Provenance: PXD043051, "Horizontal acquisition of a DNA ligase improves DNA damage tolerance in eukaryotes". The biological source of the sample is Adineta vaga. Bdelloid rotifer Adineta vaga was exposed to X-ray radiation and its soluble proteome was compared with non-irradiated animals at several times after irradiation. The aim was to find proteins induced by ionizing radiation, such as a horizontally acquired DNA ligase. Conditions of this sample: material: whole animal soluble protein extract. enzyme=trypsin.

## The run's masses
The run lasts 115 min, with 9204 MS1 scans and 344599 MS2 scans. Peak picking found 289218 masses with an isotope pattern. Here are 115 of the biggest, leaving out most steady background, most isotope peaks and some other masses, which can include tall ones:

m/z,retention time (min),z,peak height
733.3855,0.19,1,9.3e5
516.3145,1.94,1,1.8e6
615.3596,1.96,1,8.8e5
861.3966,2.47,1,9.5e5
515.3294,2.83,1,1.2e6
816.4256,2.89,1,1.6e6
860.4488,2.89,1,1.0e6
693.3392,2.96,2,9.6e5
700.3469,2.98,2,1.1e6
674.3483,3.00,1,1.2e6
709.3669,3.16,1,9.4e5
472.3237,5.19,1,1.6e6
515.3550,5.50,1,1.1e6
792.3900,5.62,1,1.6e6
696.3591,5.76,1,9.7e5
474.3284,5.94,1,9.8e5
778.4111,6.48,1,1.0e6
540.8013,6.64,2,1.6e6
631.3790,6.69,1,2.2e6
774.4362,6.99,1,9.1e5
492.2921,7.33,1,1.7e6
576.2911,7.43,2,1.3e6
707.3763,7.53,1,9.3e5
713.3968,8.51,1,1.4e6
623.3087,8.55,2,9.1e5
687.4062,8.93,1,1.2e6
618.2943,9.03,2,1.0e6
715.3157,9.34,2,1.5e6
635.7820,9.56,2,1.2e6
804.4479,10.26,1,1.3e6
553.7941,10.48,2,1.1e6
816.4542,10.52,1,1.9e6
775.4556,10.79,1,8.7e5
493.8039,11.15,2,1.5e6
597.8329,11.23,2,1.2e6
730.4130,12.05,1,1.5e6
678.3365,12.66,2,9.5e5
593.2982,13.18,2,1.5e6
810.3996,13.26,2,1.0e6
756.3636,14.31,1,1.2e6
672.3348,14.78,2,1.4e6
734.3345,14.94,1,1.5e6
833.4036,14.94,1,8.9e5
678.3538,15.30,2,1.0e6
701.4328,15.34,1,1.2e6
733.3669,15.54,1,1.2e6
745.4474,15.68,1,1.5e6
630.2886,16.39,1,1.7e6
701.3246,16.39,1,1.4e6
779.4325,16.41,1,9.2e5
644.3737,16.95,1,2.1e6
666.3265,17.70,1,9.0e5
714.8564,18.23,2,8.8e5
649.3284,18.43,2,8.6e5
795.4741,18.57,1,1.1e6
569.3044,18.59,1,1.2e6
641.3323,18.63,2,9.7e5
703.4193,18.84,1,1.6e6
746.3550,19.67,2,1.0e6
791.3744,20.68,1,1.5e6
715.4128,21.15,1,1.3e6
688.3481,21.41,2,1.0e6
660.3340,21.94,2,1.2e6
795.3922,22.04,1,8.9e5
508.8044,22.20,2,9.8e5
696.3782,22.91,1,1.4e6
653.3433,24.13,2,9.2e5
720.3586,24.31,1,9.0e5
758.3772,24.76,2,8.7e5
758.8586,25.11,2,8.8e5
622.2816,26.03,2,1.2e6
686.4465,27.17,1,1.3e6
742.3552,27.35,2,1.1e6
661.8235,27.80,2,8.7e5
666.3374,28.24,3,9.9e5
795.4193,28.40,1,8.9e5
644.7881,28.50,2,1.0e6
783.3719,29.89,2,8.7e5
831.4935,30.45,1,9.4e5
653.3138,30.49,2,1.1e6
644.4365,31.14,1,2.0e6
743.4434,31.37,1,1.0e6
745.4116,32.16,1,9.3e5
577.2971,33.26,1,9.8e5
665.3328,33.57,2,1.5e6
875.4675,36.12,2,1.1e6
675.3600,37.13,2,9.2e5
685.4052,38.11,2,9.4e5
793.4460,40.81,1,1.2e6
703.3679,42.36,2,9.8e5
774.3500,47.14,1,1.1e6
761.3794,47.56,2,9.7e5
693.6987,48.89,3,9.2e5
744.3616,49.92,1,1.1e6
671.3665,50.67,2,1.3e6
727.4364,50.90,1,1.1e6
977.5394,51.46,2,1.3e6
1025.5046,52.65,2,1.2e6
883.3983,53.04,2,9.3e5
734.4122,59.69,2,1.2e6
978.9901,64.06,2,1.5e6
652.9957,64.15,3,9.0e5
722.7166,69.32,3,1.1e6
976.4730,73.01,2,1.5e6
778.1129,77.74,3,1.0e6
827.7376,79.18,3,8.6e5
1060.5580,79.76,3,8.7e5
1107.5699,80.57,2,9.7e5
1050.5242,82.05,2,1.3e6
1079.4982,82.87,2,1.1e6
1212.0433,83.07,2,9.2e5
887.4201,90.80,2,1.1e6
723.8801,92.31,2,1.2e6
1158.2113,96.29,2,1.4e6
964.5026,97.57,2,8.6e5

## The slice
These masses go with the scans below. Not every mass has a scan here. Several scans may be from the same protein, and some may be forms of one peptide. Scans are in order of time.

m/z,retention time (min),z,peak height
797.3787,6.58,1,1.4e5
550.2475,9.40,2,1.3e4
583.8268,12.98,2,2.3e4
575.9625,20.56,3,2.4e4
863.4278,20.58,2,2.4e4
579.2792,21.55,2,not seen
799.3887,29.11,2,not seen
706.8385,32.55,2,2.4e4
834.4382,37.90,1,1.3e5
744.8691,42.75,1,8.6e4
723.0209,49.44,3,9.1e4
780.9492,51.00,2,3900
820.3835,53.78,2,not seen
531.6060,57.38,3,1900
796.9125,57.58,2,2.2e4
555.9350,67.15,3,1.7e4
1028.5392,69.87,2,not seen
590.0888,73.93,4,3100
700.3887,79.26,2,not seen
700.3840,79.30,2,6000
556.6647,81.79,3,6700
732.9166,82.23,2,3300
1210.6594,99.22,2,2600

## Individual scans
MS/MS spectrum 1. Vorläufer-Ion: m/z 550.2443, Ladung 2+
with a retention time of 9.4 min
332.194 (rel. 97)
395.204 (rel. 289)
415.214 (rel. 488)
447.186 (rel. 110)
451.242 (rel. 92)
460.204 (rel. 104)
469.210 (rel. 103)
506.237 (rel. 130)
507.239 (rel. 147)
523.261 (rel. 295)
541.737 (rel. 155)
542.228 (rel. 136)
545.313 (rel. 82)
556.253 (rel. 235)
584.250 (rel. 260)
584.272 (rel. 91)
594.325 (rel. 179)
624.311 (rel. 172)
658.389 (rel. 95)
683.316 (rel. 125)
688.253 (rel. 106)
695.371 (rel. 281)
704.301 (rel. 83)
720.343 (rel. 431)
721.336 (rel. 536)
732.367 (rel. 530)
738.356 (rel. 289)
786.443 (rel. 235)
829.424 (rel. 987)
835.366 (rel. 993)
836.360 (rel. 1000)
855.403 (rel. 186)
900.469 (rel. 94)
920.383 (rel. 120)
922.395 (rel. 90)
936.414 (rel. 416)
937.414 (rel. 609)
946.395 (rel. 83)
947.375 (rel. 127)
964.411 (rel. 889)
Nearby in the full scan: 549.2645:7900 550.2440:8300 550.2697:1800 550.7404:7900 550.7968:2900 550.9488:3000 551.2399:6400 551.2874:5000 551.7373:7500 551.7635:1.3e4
Interpretation: no confident match

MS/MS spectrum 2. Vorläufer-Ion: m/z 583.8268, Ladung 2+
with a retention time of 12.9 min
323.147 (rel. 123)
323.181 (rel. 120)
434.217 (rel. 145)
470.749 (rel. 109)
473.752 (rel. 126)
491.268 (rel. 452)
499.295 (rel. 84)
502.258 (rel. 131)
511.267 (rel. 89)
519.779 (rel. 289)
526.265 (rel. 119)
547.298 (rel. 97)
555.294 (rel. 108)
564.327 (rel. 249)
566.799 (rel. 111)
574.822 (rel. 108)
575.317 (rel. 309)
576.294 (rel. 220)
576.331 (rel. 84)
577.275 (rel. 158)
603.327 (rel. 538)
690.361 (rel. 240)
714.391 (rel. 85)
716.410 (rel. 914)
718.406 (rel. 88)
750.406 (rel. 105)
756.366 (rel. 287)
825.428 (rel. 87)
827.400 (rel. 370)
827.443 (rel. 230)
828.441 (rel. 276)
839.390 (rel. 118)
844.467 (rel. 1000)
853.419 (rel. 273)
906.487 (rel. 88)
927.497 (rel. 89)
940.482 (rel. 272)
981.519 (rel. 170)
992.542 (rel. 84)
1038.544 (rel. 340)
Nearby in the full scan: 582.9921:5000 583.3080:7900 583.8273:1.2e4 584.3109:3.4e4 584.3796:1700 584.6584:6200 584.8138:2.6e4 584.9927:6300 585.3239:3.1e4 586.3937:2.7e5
Interpretation: KIHNAWIER (40%)
Source protein: Uncharacterized protein (JYZ213_LOCUS5198, A0A818T4S3, Adineta steineri), if the peptide is right
Interpreted peaks:
323.147,internal HNA
511.267,y8-17^2
519.779,y8^2
547.298,b5-17
564.327,b5
574.822,prec-18^2
575.317,prec-17^2
603.327,y4
750.406,b6
992.542,b8
1038.544,y8

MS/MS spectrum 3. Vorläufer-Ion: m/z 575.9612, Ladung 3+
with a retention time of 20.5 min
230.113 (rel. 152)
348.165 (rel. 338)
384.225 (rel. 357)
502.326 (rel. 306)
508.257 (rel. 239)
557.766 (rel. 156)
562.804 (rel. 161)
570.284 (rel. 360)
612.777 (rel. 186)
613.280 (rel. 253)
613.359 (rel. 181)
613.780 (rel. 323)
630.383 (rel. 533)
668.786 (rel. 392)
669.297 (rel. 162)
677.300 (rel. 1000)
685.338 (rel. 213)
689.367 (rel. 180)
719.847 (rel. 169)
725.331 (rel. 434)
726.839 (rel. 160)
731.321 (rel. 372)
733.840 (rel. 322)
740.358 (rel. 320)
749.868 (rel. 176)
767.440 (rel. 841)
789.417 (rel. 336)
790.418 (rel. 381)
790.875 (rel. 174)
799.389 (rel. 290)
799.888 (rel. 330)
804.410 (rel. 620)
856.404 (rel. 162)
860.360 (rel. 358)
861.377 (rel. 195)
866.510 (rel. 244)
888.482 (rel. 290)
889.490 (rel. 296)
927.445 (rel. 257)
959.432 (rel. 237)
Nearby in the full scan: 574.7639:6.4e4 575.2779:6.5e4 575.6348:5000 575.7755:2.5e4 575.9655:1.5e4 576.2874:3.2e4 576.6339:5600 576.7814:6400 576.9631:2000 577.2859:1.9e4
Interpretation: KTQEDEEVHQELLK (99%)
Source protein: Uncharacterized protein (XAT740_LOCUS29064, A0A815ECE4, Adineta ricciae)
Interpreted peaks:
230.113,internal TQ
384.225,y6^2
502.326,y4
562.804,y9^2
570.284,prec-17^3
612.777,b10^2
613.280,b10^2 isotope
613.359,y5-17
613.780,b10^2 2nd isotope
630.383,y5
668.786,b11-17^2
677.300,b11^2
725.331,b12-17^2
731.321,b6
733.840,b12^2
740.358,y12-17^2
767.440,y6
790.875,y13-17^2
799.389,y13^2
799.888,y13^2 isotope
860.360,b7
866.510,y7
959.432,b8

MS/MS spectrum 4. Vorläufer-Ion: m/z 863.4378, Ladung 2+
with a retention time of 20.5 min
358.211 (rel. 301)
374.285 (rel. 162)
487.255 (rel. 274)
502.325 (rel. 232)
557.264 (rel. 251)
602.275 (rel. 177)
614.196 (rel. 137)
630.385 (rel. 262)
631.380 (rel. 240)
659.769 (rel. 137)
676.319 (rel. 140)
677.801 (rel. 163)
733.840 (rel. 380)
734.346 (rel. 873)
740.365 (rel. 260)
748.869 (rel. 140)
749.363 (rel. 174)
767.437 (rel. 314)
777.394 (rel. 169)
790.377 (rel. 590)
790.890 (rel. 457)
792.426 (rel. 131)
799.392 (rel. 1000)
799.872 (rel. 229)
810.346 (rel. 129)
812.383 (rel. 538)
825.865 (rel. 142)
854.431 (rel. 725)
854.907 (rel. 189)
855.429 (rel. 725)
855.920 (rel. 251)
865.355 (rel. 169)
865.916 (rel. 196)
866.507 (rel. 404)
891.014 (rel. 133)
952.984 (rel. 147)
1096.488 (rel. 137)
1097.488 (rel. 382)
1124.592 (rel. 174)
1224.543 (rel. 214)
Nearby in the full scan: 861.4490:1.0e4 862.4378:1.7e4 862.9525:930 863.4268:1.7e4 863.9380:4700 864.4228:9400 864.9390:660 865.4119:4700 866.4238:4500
The same neutral mass as scan 3, at another charge and at about the same time. Shared peaks include scan 3's b12^2, y4, y5, y6, y7 and y13^2.
Interpretation: KTQEDEEVHQELLK (99%)
Source protein: Uncharacterized protein (XAT740_LOCUS29064, A0A815ECE4, Adineta ricciae)
Interpreted peaks:
358.211,b3
487.255,b4
502.325,y4
602.275,b5
630.385,y5
676.319,y11-17^2
733.840,b12^2
740.365,y12-17^2
748.869,y12^2
767.437,y6
790.377,b13^2
790.890,y13-17^2
799.392,y13^2
854.431,prec-18^2
854.907,prec-17^2
866.507,y7
1096.488,b9
1124.592,y9
1224.543,b10

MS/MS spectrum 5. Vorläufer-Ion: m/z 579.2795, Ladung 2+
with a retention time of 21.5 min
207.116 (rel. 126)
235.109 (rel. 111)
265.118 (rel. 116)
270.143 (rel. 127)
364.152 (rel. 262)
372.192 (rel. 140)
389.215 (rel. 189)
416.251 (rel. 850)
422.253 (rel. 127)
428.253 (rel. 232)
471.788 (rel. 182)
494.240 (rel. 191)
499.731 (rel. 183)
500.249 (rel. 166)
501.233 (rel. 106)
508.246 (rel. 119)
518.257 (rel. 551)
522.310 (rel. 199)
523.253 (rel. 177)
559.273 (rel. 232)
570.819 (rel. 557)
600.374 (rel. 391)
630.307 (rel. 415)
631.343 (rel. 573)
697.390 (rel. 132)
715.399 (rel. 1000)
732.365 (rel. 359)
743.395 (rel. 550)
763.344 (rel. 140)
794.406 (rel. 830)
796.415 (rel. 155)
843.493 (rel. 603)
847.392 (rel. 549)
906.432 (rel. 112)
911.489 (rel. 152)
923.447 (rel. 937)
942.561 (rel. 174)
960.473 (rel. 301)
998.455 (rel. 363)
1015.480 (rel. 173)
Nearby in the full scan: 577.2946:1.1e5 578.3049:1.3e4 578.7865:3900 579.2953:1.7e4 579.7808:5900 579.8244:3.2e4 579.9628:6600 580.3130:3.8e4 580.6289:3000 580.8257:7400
Interpretation: AYEYIEQNK (95%)
Source protein: Uncharacterized protein (XAT740_LOCUS29064, A0A815ECE4, Adineta ricciae)
Interpreted peaks:
207.116,a2
235.109,b2
364.152,b3
372.192,y3-17
389.215,y3
500.249,y4-18
501.233,y4-17
518.257,y4
631.343,y5
794.406,y6
906.432,y7-17
923.447,y7

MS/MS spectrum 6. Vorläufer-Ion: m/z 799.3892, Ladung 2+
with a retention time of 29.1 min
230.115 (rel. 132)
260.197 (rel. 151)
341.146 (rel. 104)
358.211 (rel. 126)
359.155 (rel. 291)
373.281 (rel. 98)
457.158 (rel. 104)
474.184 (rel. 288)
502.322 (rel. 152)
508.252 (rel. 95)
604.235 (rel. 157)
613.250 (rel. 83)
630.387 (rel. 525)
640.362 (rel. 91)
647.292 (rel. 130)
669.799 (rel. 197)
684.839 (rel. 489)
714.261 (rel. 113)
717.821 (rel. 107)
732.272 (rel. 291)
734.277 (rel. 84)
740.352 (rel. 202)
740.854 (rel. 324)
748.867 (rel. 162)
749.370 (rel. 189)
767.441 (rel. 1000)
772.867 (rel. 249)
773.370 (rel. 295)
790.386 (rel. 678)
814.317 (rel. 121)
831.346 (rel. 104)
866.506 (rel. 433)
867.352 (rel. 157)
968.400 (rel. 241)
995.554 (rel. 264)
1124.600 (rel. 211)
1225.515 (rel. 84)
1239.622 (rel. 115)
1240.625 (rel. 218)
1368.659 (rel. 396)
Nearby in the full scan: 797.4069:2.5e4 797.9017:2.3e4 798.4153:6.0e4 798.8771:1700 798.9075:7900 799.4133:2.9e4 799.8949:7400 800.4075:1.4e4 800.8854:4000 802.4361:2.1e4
Compared with scan 4, this peptide measures about 128.10 Da lighter. Shared peaks include scan 4's y4, y5, y6, y7, y9 and y12^2. Shifted by that mass, divided by the ion's charge: that scan's b3 to 230.115 (b2 here), b4 to 359.155 (b3 here), b5 to 474.184 (b4 here), b9 to 968.400 (b8 here), b12^2 to 669.799 (b11^2 here).
Interpretation: TQEDEEVHQELLK (99%)
Source protein: Uncharacterized protein (XAT740_LOCUS29064, A0A815ECE4, Adineta ricciae)
Interpreted peaks:
230.115,b2
260.197,y2
341.146,b3-18
359.155,b3
373.281,y3
457.158,b4-17
474.184,b4
502.322,y4
508.252,internal HQEL
604.235,b10-18^2
613.250,b10^2
630.387,y5
669.799,b11^2
684.839,y11^2
714.261,b6-18
717.821,b12-17^2
732.272,b6
740.352,y12-17^2
740.854,y12-17^2 isotope
748.867,y12^2
749.370,y12^2 isotope
767.441,y6
790.386,prec-18^2
814.317,b7-17
831.346,b7
866.506,y7
968.400,b8
995.554,y8
1124.600,y9
1225.515,b10
1239.622,y10
1368.659,y11

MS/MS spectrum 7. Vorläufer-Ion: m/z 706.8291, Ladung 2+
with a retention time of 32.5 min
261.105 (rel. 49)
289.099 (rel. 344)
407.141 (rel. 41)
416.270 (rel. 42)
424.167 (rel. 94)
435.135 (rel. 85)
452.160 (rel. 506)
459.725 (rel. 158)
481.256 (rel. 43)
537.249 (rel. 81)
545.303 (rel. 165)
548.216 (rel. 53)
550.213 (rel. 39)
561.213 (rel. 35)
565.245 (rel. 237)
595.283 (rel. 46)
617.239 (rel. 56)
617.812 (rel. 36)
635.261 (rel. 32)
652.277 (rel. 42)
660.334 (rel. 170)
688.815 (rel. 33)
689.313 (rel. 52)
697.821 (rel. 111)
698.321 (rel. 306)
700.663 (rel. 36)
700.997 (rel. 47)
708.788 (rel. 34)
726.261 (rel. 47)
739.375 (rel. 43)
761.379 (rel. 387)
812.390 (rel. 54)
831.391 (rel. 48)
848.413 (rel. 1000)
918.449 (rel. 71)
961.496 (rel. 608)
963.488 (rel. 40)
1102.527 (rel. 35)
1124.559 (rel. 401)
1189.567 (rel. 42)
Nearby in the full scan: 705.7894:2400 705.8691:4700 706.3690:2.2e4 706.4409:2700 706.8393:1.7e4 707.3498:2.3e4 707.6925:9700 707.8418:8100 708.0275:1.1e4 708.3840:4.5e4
Interpretation: C[Carbamidomethyl]QYISTDEQIR (99%)
Source protein: Uncharacterized protein (XAT740_LOCUS29064, A0A815ECE4, Adineta ricciae)
Interpreted peaks:
261.105,a2
289.099,b2
424.167,a3
435.135,b3-17
452.160,b3
481.256,y8^2
537.249,a4
545.303,y4
548.216,b4-17
565.245,b4
617.812,y10-18^2
652.277,b5
660.334,y5
697.821,prec-18^2
698.321,prec-17^2
761.379,y6
831.391,y7-17
848.413,y7
961.496,y8
1124.559,y9

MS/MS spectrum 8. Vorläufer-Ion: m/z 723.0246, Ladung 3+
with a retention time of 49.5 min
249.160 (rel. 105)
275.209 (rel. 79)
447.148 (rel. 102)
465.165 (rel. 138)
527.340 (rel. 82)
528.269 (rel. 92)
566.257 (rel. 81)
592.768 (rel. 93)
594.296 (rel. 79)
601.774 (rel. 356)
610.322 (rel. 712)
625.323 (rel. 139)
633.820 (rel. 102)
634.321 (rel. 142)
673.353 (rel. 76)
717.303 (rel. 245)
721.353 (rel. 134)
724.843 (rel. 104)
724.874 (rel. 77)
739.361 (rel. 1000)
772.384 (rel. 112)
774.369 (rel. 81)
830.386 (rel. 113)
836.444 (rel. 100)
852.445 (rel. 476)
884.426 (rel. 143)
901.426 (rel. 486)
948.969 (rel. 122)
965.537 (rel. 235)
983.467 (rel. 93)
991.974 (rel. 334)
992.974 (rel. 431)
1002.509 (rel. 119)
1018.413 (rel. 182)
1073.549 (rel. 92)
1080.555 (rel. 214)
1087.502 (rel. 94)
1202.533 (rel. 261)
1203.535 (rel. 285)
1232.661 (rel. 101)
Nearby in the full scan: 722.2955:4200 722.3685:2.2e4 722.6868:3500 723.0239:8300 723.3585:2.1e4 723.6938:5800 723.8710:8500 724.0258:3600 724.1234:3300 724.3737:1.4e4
Interpretation: ALSEKNEEWDLIEGYDKK (99%)
Source protein: Uncharacterized protein (XAT740_LOCUS29064, A0A815ECE4, Adineta ricciae)
Interpreted peaks:
275.209,y2
465.165,internal EGYD
592.768,b10-18^2
601.774,b10^2
610.322,y5
625.323,b6-18
633.820,y10^2
634.321,y10^2 isotope
721.353,y6-18
739.361,y6
772.384,b7
852.445,y7
901.426,b8
965.537,y8
983.467,y16-17^2
991.974,y16^2
1080.555,y9
1087.502,b9
1202.533,b10
1203.535,b10 isotope

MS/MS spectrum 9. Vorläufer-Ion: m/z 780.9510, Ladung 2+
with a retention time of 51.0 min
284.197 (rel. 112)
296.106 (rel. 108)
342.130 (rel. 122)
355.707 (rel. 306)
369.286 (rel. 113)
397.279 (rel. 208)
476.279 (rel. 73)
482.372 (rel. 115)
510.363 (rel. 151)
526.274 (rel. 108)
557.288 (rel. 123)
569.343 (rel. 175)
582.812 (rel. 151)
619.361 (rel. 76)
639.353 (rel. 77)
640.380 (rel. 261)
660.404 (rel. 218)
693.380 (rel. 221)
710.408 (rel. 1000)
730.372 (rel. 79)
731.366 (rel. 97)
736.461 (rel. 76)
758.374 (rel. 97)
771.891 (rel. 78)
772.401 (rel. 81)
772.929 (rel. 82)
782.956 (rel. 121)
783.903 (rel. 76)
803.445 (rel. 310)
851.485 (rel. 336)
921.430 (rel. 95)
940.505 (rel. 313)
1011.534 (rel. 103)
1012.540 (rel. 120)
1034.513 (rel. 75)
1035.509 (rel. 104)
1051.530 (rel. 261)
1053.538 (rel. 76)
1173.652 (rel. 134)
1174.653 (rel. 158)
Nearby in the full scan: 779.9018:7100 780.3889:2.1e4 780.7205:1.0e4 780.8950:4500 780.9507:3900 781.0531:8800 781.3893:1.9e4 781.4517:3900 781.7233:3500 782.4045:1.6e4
Interpretation: LGILLPEDPARPNR (90%)
Source protein: Uncharacterized protein (XAT740_LOCUS29064, A0A815ECE4, Adineta ricciae)
Interpreted peaks:
284.197,b3
342.130,internal PED
369.286,a4
397.279,b4
482.372,a5
510.363,b5
526.274,y9^2
582.812,y10^2
639.353,y11^2
693.380,y6-17
710.408,y6
736.461,b7
851.485,b8
1034.513,y9-17
1051.530,y9

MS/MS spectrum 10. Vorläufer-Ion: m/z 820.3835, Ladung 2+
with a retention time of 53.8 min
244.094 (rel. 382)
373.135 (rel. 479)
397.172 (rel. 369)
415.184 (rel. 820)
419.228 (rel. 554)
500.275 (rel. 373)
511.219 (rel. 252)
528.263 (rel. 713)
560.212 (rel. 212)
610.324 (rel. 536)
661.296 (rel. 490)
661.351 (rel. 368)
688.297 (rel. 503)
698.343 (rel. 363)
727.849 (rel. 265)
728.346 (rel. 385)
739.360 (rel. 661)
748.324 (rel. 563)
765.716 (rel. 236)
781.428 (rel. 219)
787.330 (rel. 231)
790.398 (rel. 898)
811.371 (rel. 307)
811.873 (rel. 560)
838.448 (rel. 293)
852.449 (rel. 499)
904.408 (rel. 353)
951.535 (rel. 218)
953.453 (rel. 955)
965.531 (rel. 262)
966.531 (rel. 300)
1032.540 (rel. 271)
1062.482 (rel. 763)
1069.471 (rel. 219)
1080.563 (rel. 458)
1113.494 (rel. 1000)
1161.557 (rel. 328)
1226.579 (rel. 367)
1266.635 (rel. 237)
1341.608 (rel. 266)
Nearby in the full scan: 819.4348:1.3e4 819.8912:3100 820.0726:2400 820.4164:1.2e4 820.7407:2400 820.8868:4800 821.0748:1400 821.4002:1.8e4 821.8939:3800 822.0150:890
Interpretation: NEEWDLIEGYDKK via the M+1 peak (99%)
Source protein: Uncharacterized protein (XAT740_LOCUS29064, A0A815ECE4, Adineta ricciae)
Interpreted peaks:
244.094,b2
373.135,b3
610.324,y5
698.343,y11^2
739.360,y6
787.330,b6
811.371,prec-17^2
811.873,prec-17^2 isotope
852.449,y7
965.531,y8
966.531,y8 isotope
1080.563,y9
1266.635,y10

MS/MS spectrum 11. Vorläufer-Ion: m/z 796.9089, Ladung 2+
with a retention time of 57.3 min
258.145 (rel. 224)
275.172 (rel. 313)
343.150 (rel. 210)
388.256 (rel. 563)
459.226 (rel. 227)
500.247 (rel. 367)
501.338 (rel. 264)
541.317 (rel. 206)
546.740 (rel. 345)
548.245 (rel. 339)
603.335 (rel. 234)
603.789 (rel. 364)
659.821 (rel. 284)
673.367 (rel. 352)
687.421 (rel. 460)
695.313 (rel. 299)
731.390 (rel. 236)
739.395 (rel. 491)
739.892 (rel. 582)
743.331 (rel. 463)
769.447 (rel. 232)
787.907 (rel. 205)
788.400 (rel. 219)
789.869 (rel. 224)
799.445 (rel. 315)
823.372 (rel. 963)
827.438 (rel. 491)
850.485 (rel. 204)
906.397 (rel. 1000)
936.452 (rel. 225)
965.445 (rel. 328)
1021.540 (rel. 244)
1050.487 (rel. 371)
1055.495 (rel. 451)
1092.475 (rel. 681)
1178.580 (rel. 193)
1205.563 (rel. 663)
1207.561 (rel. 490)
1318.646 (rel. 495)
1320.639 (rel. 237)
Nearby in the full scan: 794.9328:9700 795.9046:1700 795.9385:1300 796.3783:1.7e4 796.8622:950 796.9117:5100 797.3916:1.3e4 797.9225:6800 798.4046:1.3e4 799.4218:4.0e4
Interpretation: DRLDNEYWLLQK (99%)
Source protein: a variant or close relative of Uncharacterized protein (XAT740_LOCUS29064, A0A815ECE4, Adineta ricciae)
Interpreted peaks:
258.145,y2-17
275.172,y2
388.256,y3
500.247,b4
501.338,y4
541.317,internal WLLQ
546.740,b8^2
659.821,b10^2
687.421,y5
739.395,y11^2
739.892,y11^2 isotope
743.331,b6
787.907,prec-18^2
788.400,prec-17^2
850.485,y6
906.397,b7
1092.475,b8
1205.563,b9
1318.646,b10

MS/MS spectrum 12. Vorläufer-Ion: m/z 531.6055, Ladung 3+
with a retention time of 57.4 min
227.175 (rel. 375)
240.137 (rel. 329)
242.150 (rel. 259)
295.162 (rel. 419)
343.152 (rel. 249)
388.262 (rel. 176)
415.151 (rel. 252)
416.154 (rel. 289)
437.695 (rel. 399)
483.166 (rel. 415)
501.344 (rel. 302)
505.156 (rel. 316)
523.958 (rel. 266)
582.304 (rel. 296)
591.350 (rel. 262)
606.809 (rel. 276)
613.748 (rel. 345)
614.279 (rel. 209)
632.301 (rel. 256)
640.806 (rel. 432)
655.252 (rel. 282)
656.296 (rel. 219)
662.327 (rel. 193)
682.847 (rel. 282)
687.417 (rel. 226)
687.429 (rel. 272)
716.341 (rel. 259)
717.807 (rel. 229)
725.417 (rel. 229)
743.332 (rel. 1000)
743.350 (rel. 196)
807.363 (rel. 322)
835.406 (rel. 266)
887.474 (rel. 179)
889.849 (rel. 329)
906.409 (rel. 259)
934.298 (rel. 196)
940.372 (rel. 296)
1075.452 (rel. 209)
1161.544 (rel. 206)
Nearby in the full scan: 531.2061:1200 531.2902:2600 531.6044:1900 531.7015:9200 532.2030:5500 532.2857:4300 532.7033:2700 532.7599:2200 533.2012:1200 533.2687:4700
Same neutral mass as scan 11, in a different charge state and at about the same time. The peaks in common include that scan's b6, b7, y3, y4 and y5.
Interpretation: DRLDNEYWLLQK (90%)
Source protein: a variant or close relative of Uncharacterized protein (XAT740_LOCUS29064, A0A815ECE4, Adineta ricciae)
Interpreted peaks:
388.262,y3
501.344,y4
614.279,b5
687.417,y5
743.332,b6
906.409,b7
1075.452,b8-17

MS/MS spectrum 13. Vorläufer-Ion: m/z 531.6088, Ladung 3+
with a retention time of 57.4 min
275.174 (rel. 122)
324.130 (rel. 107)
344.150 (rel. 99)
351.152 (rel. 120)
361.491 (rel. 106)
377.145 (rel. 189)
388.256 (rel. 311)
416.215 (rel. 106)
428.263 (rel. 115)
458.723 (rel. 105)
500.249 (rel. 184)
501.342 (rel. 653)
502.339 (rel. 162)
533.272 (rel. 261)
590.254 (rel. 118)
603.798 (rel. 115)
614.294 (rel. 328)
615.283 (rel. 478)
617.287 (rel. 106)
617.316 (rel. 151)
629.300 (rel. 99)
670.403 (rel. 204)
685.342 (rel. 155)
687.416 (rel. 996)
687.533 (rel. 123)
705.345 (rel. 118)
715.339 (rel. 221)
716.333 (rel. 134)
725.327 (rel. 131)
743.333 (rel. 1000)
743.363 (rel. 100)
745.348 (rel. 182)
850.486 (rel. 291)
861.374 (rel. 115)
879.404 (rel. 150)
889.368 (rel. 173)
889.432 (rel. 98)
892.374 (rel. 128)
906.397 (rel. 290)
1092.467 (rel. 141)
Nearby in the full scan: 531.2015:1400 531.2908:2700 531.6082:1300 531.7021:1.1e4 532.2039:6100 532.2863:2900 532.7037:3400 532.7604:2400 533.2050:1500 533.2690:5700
Same neutral mass as scan 11, in a different charge state and at about the same time. Shared peaks include that scan's b6, b7, b8, y2, y3, y4, y5 and y6.
Interpretation: DRLDNEYWLLQK (99%)
Source protein: a variant or close relative of Uncharacterized protein (XAT740_LOCUS29064, A0A815ECE4, Adineta ricciae)
Interpreted peaks:
275.174,y2
388.256,y3
500.249,b4
501.342,y4
614.294,b5
670.403,y5-17
687.416,y5
715.339,b11-17^2
725.327,b6-18
743.333,b6
850.486,y6
889.368,b7-17
906.397,b7
1092.467,b8

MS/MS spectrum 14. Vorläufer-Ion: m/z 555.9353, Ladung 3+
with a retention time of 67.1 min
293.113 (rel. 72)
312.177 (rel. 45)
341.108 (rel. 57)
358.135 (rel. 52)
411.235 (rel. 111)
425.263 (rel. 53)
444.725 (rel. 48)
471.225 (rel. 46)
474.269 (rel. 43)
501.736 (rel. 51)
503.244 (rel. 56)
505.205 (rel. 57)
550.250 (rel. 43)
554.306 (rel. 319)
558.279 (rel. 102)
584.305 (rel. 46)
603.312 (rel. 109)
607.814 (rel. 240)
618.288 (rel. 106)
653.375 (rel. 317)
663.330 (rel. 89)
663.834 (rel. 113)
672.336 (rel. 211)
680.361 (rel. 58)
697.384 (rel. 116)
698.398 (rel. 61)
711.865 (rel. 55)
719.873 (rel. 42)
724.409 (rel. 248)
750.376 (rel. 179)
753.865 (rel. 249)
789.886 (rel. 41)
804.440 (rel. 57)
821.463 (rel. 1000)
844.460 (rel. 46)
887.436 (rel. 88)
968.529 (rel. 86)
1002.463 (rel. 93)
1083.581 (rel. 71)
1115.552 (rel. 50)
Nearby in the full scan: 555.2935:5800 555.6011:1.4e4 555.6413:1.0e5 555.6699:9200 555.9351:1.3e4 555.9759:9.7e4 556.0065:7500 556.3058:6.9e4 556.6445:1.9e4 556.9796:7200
Interpretation: SAYEVLDHFEEAVR via the M+1 peak (99%)
Source protein: Uncharacterized protein (XAT740_LOCUS29064, A0A815ECE4, Adineta ricciae)
Interpreted peaks:
474.269,y4
501.736,y8^2
550.250,b5
558.279,y9^2
603.312,y5
607.814,y10^2
663.330,b6
672.336,y11^2
750.376,y6
753.865,y12^2
887.436,y7
1002.463,y8
1115.552,y9

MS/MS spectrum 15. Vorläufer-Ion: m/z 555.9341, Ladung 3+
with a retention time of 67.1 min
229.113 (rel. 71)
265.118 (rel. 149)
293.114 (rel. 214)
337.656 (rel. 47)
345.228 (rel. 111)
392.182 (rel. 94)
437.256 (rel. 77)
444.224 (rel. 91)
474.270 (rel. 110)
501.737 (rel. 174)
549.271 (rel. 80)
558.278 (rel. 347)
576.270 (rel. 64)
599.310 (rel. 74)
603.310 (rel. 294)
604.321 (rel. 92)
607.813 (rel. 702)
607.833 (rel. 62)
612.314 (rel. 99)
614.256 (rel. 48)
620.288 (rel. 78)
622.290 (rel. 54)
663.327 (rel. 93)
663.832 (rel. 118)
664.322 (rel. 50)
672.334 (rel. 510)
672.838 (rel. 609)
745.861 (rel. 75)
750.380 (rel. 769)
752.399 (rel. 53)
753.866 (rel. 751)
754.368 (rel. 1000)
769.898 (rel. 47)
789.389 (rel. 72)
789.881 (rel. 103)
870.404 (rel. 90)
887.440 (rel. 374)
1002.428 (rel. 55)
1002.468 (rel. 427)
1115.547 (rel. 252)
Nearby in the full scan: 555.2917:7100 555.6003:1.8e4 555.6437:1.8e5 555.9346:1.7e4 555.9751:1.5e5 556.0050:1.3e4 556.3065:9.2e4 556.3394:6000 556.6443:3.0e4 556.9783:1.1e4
Interpretation: SAYEVLDHFEEAVR via the M+1 peak (99%)
Source protein: Uncharacterized protein (XAT740_LOCUS29064, A0A815ECE4, Adineta ricciae)
Interpreted peaks:
265.118,internal YE-28
293.114,internal YE
345.228,y3
392.182,internal YEV
444.224,y7^2
474.270,y4
501.737,y8^2
549.271,y9-18^2
558.278,y9^2
603.310,y5
607.813,y10^2
672.334,y11^2
672.838,y11^2 isotope
750.380,y6
753.866,y12^2
754.368,y12^2 isotope
789.389,y13^2
870.404,y7-17
887.440,y7
1002.468,y8
1115.547,y9

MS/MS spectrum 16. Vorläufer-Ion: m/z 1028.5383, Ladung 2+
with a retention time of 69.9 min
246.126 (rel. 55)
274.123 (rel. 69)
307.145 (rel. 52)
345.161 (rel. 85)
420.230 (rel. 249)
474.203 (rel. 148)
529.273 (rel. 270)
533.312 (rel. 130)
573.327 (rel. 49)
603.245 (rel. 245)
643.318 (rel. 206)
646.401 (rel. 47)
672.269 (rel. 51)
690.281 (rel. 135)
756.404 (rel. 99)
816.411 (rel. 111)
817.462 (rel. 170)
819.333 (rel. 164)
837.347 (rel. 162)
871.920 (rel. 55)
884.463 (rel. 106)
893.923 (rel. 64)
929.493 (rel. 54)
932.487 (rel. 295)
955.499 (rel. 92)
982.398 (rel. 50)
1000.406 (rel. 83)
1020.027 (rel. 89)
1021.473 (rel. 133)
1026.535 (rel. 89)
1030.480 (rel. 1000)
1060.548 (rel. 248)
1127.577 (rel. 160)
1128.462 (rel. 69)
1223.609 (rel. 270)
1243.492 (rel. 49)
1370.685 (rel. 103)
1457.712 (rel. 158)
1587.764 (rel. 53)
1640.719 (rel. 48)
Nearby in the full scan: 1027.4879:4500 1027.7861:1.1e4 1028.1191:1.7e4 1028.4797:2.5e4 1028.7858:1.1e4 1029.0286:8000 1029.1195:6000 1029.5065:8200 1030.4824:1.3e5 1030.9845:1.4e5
Interpretation: SISTLANEITAAQLNPEQR (99%)
Source protein: TBCC domain-containing protein 1 (BJG266_LOCUS13561, A0A813RG08, Adineta steineri)
Interpreted peaks:
529.273,y4
573.327,b6
643.318,y5
756.404,y6
816.411,b8
884.463,y7
929.493,b9
955.499,y8
1020.027,prec-17^2
1026.535,y9
1127.577,y10

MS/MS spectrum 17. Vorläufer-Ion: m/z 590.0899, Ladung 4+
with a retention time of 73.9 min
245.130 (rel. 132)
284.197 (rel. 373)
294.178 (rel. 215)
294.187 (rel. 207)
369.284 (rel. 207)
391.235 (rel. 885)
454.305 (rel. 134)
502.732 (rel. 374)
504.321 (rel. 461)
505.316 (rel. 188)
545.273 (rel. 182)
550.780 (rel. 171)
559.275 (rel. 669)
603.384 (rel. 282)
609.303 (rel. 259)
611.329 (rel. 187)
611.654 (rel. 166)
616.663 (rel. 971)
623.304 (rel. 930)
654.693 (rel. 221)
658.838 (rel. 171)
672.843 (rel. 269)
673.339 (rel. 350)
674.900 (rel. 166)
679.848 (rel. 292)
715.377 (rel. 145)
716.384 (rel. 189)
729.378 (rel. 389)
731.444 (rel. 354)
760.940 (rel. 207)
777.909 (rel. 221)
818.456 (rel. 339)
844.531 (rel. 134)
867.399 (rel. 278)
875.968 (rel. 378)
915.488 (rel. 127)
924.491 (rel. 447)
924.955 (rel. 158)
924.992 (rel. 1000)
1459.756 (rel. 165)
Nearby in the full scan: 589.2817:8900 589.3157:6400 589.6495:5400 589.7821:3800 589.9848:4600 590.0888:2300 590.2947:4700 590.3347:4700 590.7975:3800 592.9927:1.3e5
Interpretation: LGILSLEDPARPNHLQVIPFK (90%)
Source protein: a variant or close relative of Uncharacterized protein (XAT740_LOCUS29064, A0A815ECE4, Adineta ricciae)
Interpreted peaks:
284.197,b3
294.178,y2
391.235,y3
454.305,internal LQVI
504.321,y4
603.384,y5
674.900,y11^2
731.444,y6
844.531,y7

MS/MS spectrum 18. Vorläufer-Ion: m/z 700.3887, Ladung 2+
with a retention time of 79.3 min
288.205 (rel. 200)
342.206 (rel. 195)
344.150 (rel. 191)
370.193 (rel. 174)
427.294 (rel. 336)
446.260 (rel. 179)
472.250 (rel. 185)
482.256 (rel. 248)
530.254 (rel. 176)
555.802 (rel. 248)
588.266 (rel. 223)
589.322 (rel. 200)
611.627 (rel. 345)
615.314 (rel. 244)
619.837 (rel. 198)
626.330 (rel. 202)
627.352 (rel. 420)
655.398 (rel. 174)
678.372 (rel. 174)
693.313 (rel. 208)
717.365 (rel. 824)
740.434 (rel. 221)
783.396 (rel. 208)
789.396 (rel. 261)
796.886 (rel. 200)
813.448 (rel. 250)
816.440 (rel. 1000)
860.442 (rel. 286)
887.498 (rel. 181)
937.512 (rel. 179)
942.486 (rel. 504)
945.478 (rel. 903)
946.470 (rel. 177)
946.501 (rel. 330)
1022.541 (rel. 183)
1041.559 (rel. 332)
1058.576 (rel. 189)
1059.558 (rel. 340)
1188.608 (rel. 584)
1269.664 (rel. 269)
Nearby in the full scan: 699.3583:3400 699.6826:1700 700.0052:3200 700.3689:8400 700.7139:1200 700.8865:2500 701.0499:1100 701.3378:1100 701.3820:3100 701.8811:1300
Interpretation: VLELEVENWIR (98%)
Source protein: Uncharacterized protein (XAT740_LOCUS29064, A0A815ECE4, Adineta ricciae)
Interpreted peaks:
288.205,y2
342.206,b3
717.365,y5
816.440,y6
945.478,y7
1041.559,y8-17
1058.576,y8

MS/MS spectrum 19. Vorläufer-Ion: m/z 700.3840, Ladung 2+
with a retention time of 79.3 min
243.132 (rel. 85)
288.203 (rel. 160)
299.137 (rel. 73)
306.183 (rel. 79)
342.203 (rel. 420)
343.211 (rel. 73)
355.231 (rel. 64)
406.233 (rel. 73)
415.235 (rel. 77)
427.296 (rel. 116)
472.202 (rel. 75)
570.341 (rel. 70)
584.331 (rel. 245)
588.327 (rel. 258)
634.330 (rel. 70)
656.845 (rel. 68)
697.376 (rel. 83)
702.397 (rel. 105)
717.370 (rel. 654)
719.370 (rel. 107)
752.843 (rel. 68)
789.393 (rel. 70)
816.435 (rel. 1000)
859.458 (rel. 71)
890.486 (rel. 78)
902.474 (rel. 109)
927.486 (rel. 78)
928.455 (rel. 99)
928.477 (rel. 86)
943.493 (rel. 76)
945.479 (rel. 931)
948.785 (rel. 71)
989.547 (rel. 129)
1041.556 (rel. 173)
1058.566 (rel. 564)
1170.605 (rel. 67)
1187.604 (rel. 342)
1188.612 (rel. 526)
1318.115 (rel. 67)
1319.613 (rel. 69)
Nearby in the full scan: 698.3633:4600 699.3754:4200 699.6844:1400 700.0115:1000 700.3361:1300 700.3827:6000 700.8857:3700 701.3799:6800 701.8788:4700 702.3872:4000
The same precursor as scan 18 and at about the same time. Shared peaks include scan 18's b3, y2, y5, y6, y7 and y8.
Interpretation: VLELEVENWIR (99%)
Source protein: Uncharacterized protein (XAT740_LOCUS29064, A0A815ECE4, Adineta ricciae)
Interpreted peaks:
288.203,y2
342.203,b3
472.202,internal EVEN
584.331,b5
588.327,y4
717.370,y5
816.435,y6
928.455,y7-17
945.479,y7
1058.566,y8
1187.604,y9

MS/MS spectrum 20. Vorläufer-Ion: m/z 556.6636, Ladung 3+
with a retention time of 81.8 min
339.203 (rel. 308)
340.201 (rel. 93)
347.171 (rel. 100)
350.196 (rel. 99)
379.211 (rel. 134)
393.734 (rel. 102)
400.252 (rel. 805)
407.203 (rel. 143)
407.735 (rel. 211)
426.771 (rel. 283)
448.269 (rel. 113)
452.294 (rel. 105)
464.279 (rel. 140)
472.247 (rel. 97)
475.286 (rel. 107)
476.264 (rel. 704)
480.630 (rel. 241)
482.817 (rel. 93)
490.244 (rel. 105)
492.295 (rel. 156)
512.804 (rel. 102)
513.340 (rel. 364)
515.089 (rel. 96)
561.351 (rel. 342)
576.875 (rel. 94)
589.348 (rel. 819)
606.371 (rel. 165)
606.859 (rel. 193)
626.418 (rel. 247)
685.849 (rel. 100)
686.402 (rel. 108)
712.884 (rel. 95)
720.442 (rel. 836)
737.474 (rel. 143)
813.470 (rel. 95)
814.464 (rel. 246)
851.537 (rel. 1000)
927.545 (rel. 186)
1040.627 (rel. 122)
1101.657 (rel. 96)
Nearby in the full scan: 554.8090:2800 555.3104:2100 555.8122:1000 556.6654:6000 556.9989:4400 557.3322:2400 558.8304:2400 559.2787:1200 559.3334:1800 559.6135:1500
Interpretation: DIPLQHLPQLLPVGK (99%)
Source protein: Uncharacterized protein (XAT740_LOCUS29064, A0A815ECE4, Adineta ricciae)
Interpreted peaks:
339.203,internal PLQ
379.211,internal LQH
400.252,y4
476.264,internal PLQH
480.630,y13^3
482.817,y9^2
492.295,internal LQHL
513.340,y5
589.348,internal PLQHL
606.859,y11-17^2
626.418,y6
686.402,internal PLQHLP
720.442,y13^2
851.537,y8
1101.657,y10

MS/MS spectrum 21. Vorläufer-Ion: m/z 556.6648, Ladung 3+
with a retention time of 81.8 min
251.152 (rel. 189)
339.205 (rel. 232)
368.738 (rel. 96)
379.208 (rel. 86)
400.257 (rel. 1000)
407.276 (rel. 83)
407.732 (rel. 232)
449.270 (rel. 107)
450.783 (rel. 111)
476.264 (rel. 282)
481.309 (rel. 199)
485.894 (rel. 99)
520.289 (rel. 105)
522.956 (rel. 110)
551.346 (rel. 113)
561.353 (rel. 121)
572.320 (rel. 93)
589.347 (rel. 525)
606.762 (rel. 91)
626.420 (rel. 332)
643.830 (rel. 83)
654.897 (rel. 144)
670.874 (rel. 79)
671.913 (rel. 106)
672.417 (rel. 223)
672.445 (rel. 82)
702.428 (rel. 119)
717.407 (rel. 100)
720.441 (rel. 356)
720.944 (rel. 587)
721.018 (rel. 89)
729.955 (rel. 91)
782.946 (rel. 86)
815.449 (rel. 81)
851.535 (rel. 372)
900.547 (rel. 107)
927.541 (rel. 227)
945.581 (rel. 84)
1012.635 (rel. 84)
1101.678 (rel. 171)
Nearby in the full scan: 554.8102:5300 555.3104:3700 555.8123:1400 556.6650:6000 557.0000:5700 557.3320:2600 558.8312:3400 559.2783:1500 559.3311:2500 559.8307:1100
Same precursor as scan 20 and at about the same time. The peaks in common include scan 20's y4, y6, y8, y10 and y13^2.
Interpretation: DIPLQHLPQLLPVGK (90%)
Source protein: Uncharacterized protein (XAT740_LOCUS29064, A0A815ECE4, Adineta ricciae)
Interpreted peaks:
339.205,internal PLQ
379.208,internal LQH
400.257,y4
476.264,internal PLQH
551.346,y10^2
589.347,internal PLQHL
626.420,y6
671.913,y12^2
720.441,y13^2
720.944,y13^2 isotope
851.535,y8
1101.678,y10

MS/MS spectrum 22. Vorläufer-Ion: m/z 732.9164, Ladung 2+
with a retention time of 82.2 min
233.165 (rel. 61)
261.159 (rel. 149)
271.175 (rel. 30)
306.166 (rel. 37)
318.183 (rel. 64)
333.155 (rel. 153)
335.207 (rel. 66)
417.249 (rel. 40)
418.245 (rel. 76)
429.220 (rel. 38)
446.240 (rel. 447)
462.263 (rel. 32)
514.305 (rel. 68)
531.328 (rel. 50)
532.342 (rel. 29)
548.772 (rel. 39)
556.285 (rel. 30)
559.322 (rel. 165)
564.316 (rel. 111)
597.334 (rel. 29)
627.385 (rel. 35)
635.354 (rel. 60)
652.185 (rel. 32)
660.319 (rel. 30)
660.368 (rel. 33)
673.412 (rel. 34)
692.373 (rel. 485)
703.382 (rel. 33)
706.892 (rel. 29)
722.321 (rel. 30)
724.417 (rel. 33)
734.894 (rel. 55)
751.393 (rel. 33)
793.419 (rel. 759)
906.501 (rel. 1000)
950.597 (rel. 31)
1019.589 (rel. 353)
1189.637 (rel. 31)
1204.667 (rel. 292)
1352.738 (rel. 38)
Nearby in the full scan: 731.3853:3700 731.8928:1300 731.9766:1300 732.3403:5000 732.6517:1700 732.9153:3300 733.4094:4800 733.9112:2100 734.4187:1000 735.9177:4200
Interpretation: IFGQILTGAFLER (99%)
Source protein: Alpha/beta hydrolase fold-5 domain-containing protein (IZO911_LOCUS14255, A0A818TFP7, Adineta steineri)
Interpreted peaks:
233.165,a2
261.159,b2
318.183,b3
333.155,internal FGQ
417.249,y3
418.245,a4
429.220,b4-17
446.240,b4
531.328,a5
559.322,b5
564.316,y4
635.354,y5
692.373,y6
793.419,y7
906.501,y8
1019.589,y9
1204.667,y11

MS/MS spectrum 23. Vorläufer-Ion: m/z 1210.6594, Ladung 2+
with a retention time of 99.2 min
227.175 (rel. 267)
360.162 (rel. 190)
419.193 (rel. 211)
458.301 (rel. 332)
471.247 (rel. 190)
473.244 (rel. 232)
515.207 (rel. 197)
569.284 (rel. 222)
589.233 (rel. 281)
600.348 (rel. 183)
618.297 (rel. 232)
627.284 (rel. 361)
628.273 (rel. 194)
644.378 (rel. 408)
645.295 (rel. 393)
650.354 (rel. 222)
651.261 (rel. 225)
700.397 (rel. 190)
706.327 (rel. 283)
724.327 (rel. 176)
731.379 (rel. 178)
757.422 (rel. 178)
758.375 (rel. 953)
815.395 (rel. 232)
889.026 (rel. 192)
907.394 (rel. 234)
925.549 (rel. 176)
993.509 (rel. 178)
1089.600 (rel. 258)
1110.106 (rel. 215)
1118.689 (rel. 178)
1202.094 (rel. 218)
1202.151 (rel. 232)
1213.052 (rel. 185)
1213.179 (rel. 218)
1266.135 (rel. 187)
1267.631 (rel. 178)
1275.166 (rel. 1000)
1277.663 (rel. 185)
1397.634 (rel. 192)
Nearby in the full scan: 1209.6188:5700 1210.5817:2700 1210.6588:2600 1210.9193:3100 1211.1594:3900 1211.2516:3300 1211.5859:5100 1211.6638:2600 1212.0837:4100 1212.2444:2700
Interpretation: MIIGDDIGPLNAGPLWIWTPLK (90%)
Source protein: Alpha/beta hydrolase fold-5 domain-containing protein (IZO911_LOCUS14255, A0A818TFP7, Adineta steineri)
Interpreted peaks:
458.301,y4
627.284,b6-18
644.378,y5
645.295,b6
758.375,b7
815.395,b8
1202.151,prec-17^2
1267.631,b13

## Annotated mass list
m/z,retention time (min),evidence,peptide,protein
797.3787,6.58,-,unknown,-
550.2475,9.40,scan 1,unknown,-
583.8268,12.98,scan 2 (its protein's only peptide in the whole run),KIHNAWIER (only a guess),"Uncharacterized protein (A0A818T4S3), if the peptide is right (rests on one peptide)"
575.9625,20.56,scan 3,KTQEDEEVHQELLK,Uncharacterized protein (A0A815ECE4)
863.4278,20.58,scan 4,KTQEDEEVHQELLK,Uncharacterized protein (A0A815ECE4)
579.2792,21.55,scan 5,AYEYIEQNK,Uncharacterized protein (A0A815ECE4)
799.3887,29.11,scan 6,TQEDEEVHQELLK,Uncharacterized protein (A0A815ECE4)
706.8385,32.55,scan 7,C[Carbamidomethyl]QYISTDEQIR,Uncharacterized protein (A0A815ECE4)
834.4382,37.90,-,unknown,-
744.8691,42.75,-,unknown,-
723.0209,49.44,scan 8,ALSEKNEEWDLIEGYDKK,Uncharacterized protein (A0A815ECE4)
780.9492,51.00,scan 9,LGILLPEDPARPNR,Uncharacterized protein (A0A815ECE4)
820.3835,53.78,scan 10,NEEWDLIEGYDKK via the M+1 peak,Uncharacterized protein (A0A815ECE4)
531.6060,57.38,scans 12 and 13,DRLDNEYWLLQK,a variant or close relative of Uncharacterized protein (A0A815ECE4)
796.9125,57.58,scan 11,DRLDNEYWLLQK,a variant or close relative of Uncharacterized protein (A0A815ECE4)
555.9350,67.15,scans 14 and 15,SAYEVLDHFEEAVR via the M+1 peak,Uncharacterized protein (A0A815ECE4)
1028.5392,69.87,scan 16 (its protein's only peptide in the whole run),SISTLANEITAAQLNPEQR,TBCC domain-containing protein 1 (A0A813RG08) (rests on one peptide)
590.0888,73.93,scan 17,LGILSLEDPARPNHLQVIPFK,a variant or close relative of Uncharacterized protein (A0A815ECE4)
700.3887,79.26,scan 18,VLELEVENWIR,Uncharacterized protein (A0A815ECE4)
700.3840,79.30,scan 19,VLELEVENWIR,Uncharacterized protein (A0A815ECE4)
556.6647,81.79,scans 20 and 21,DIPLQHLPQLLPVGK,Uncharacterized protein (A0A815ECE4)
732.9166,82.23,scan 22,IFGQILTGAFLER,Alpha/beta hydrolase fold-5 domain-containing protein (A0A818TFP7)
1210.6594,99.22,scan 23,MIIGDDIGPLNAGPLWIWTPLK,Alpha/beta hydrolase fold-5 domain-containing protein (A0A818TFP7)

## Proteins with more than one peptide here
- Scans 3, 4, 5, 6, 7, 8, 9, 10, 11, 12, 13, 14, 15, 17, 18, 19, 20 and 21: 12 peptides of Uncharacterized protein (XAT740_LOCUS29064, A0A815ECE4, Adineta ricciae) or of its close relatives.
- Scans 22 and 23: 2 peptides of Alpha/beta hydrolase fold-5 domain-containing protein (IZO911_LOCUS14255, A0A818TFP7, Adineta steineri). These scans cover residues 124-136 and 421-442 of its 498 residues.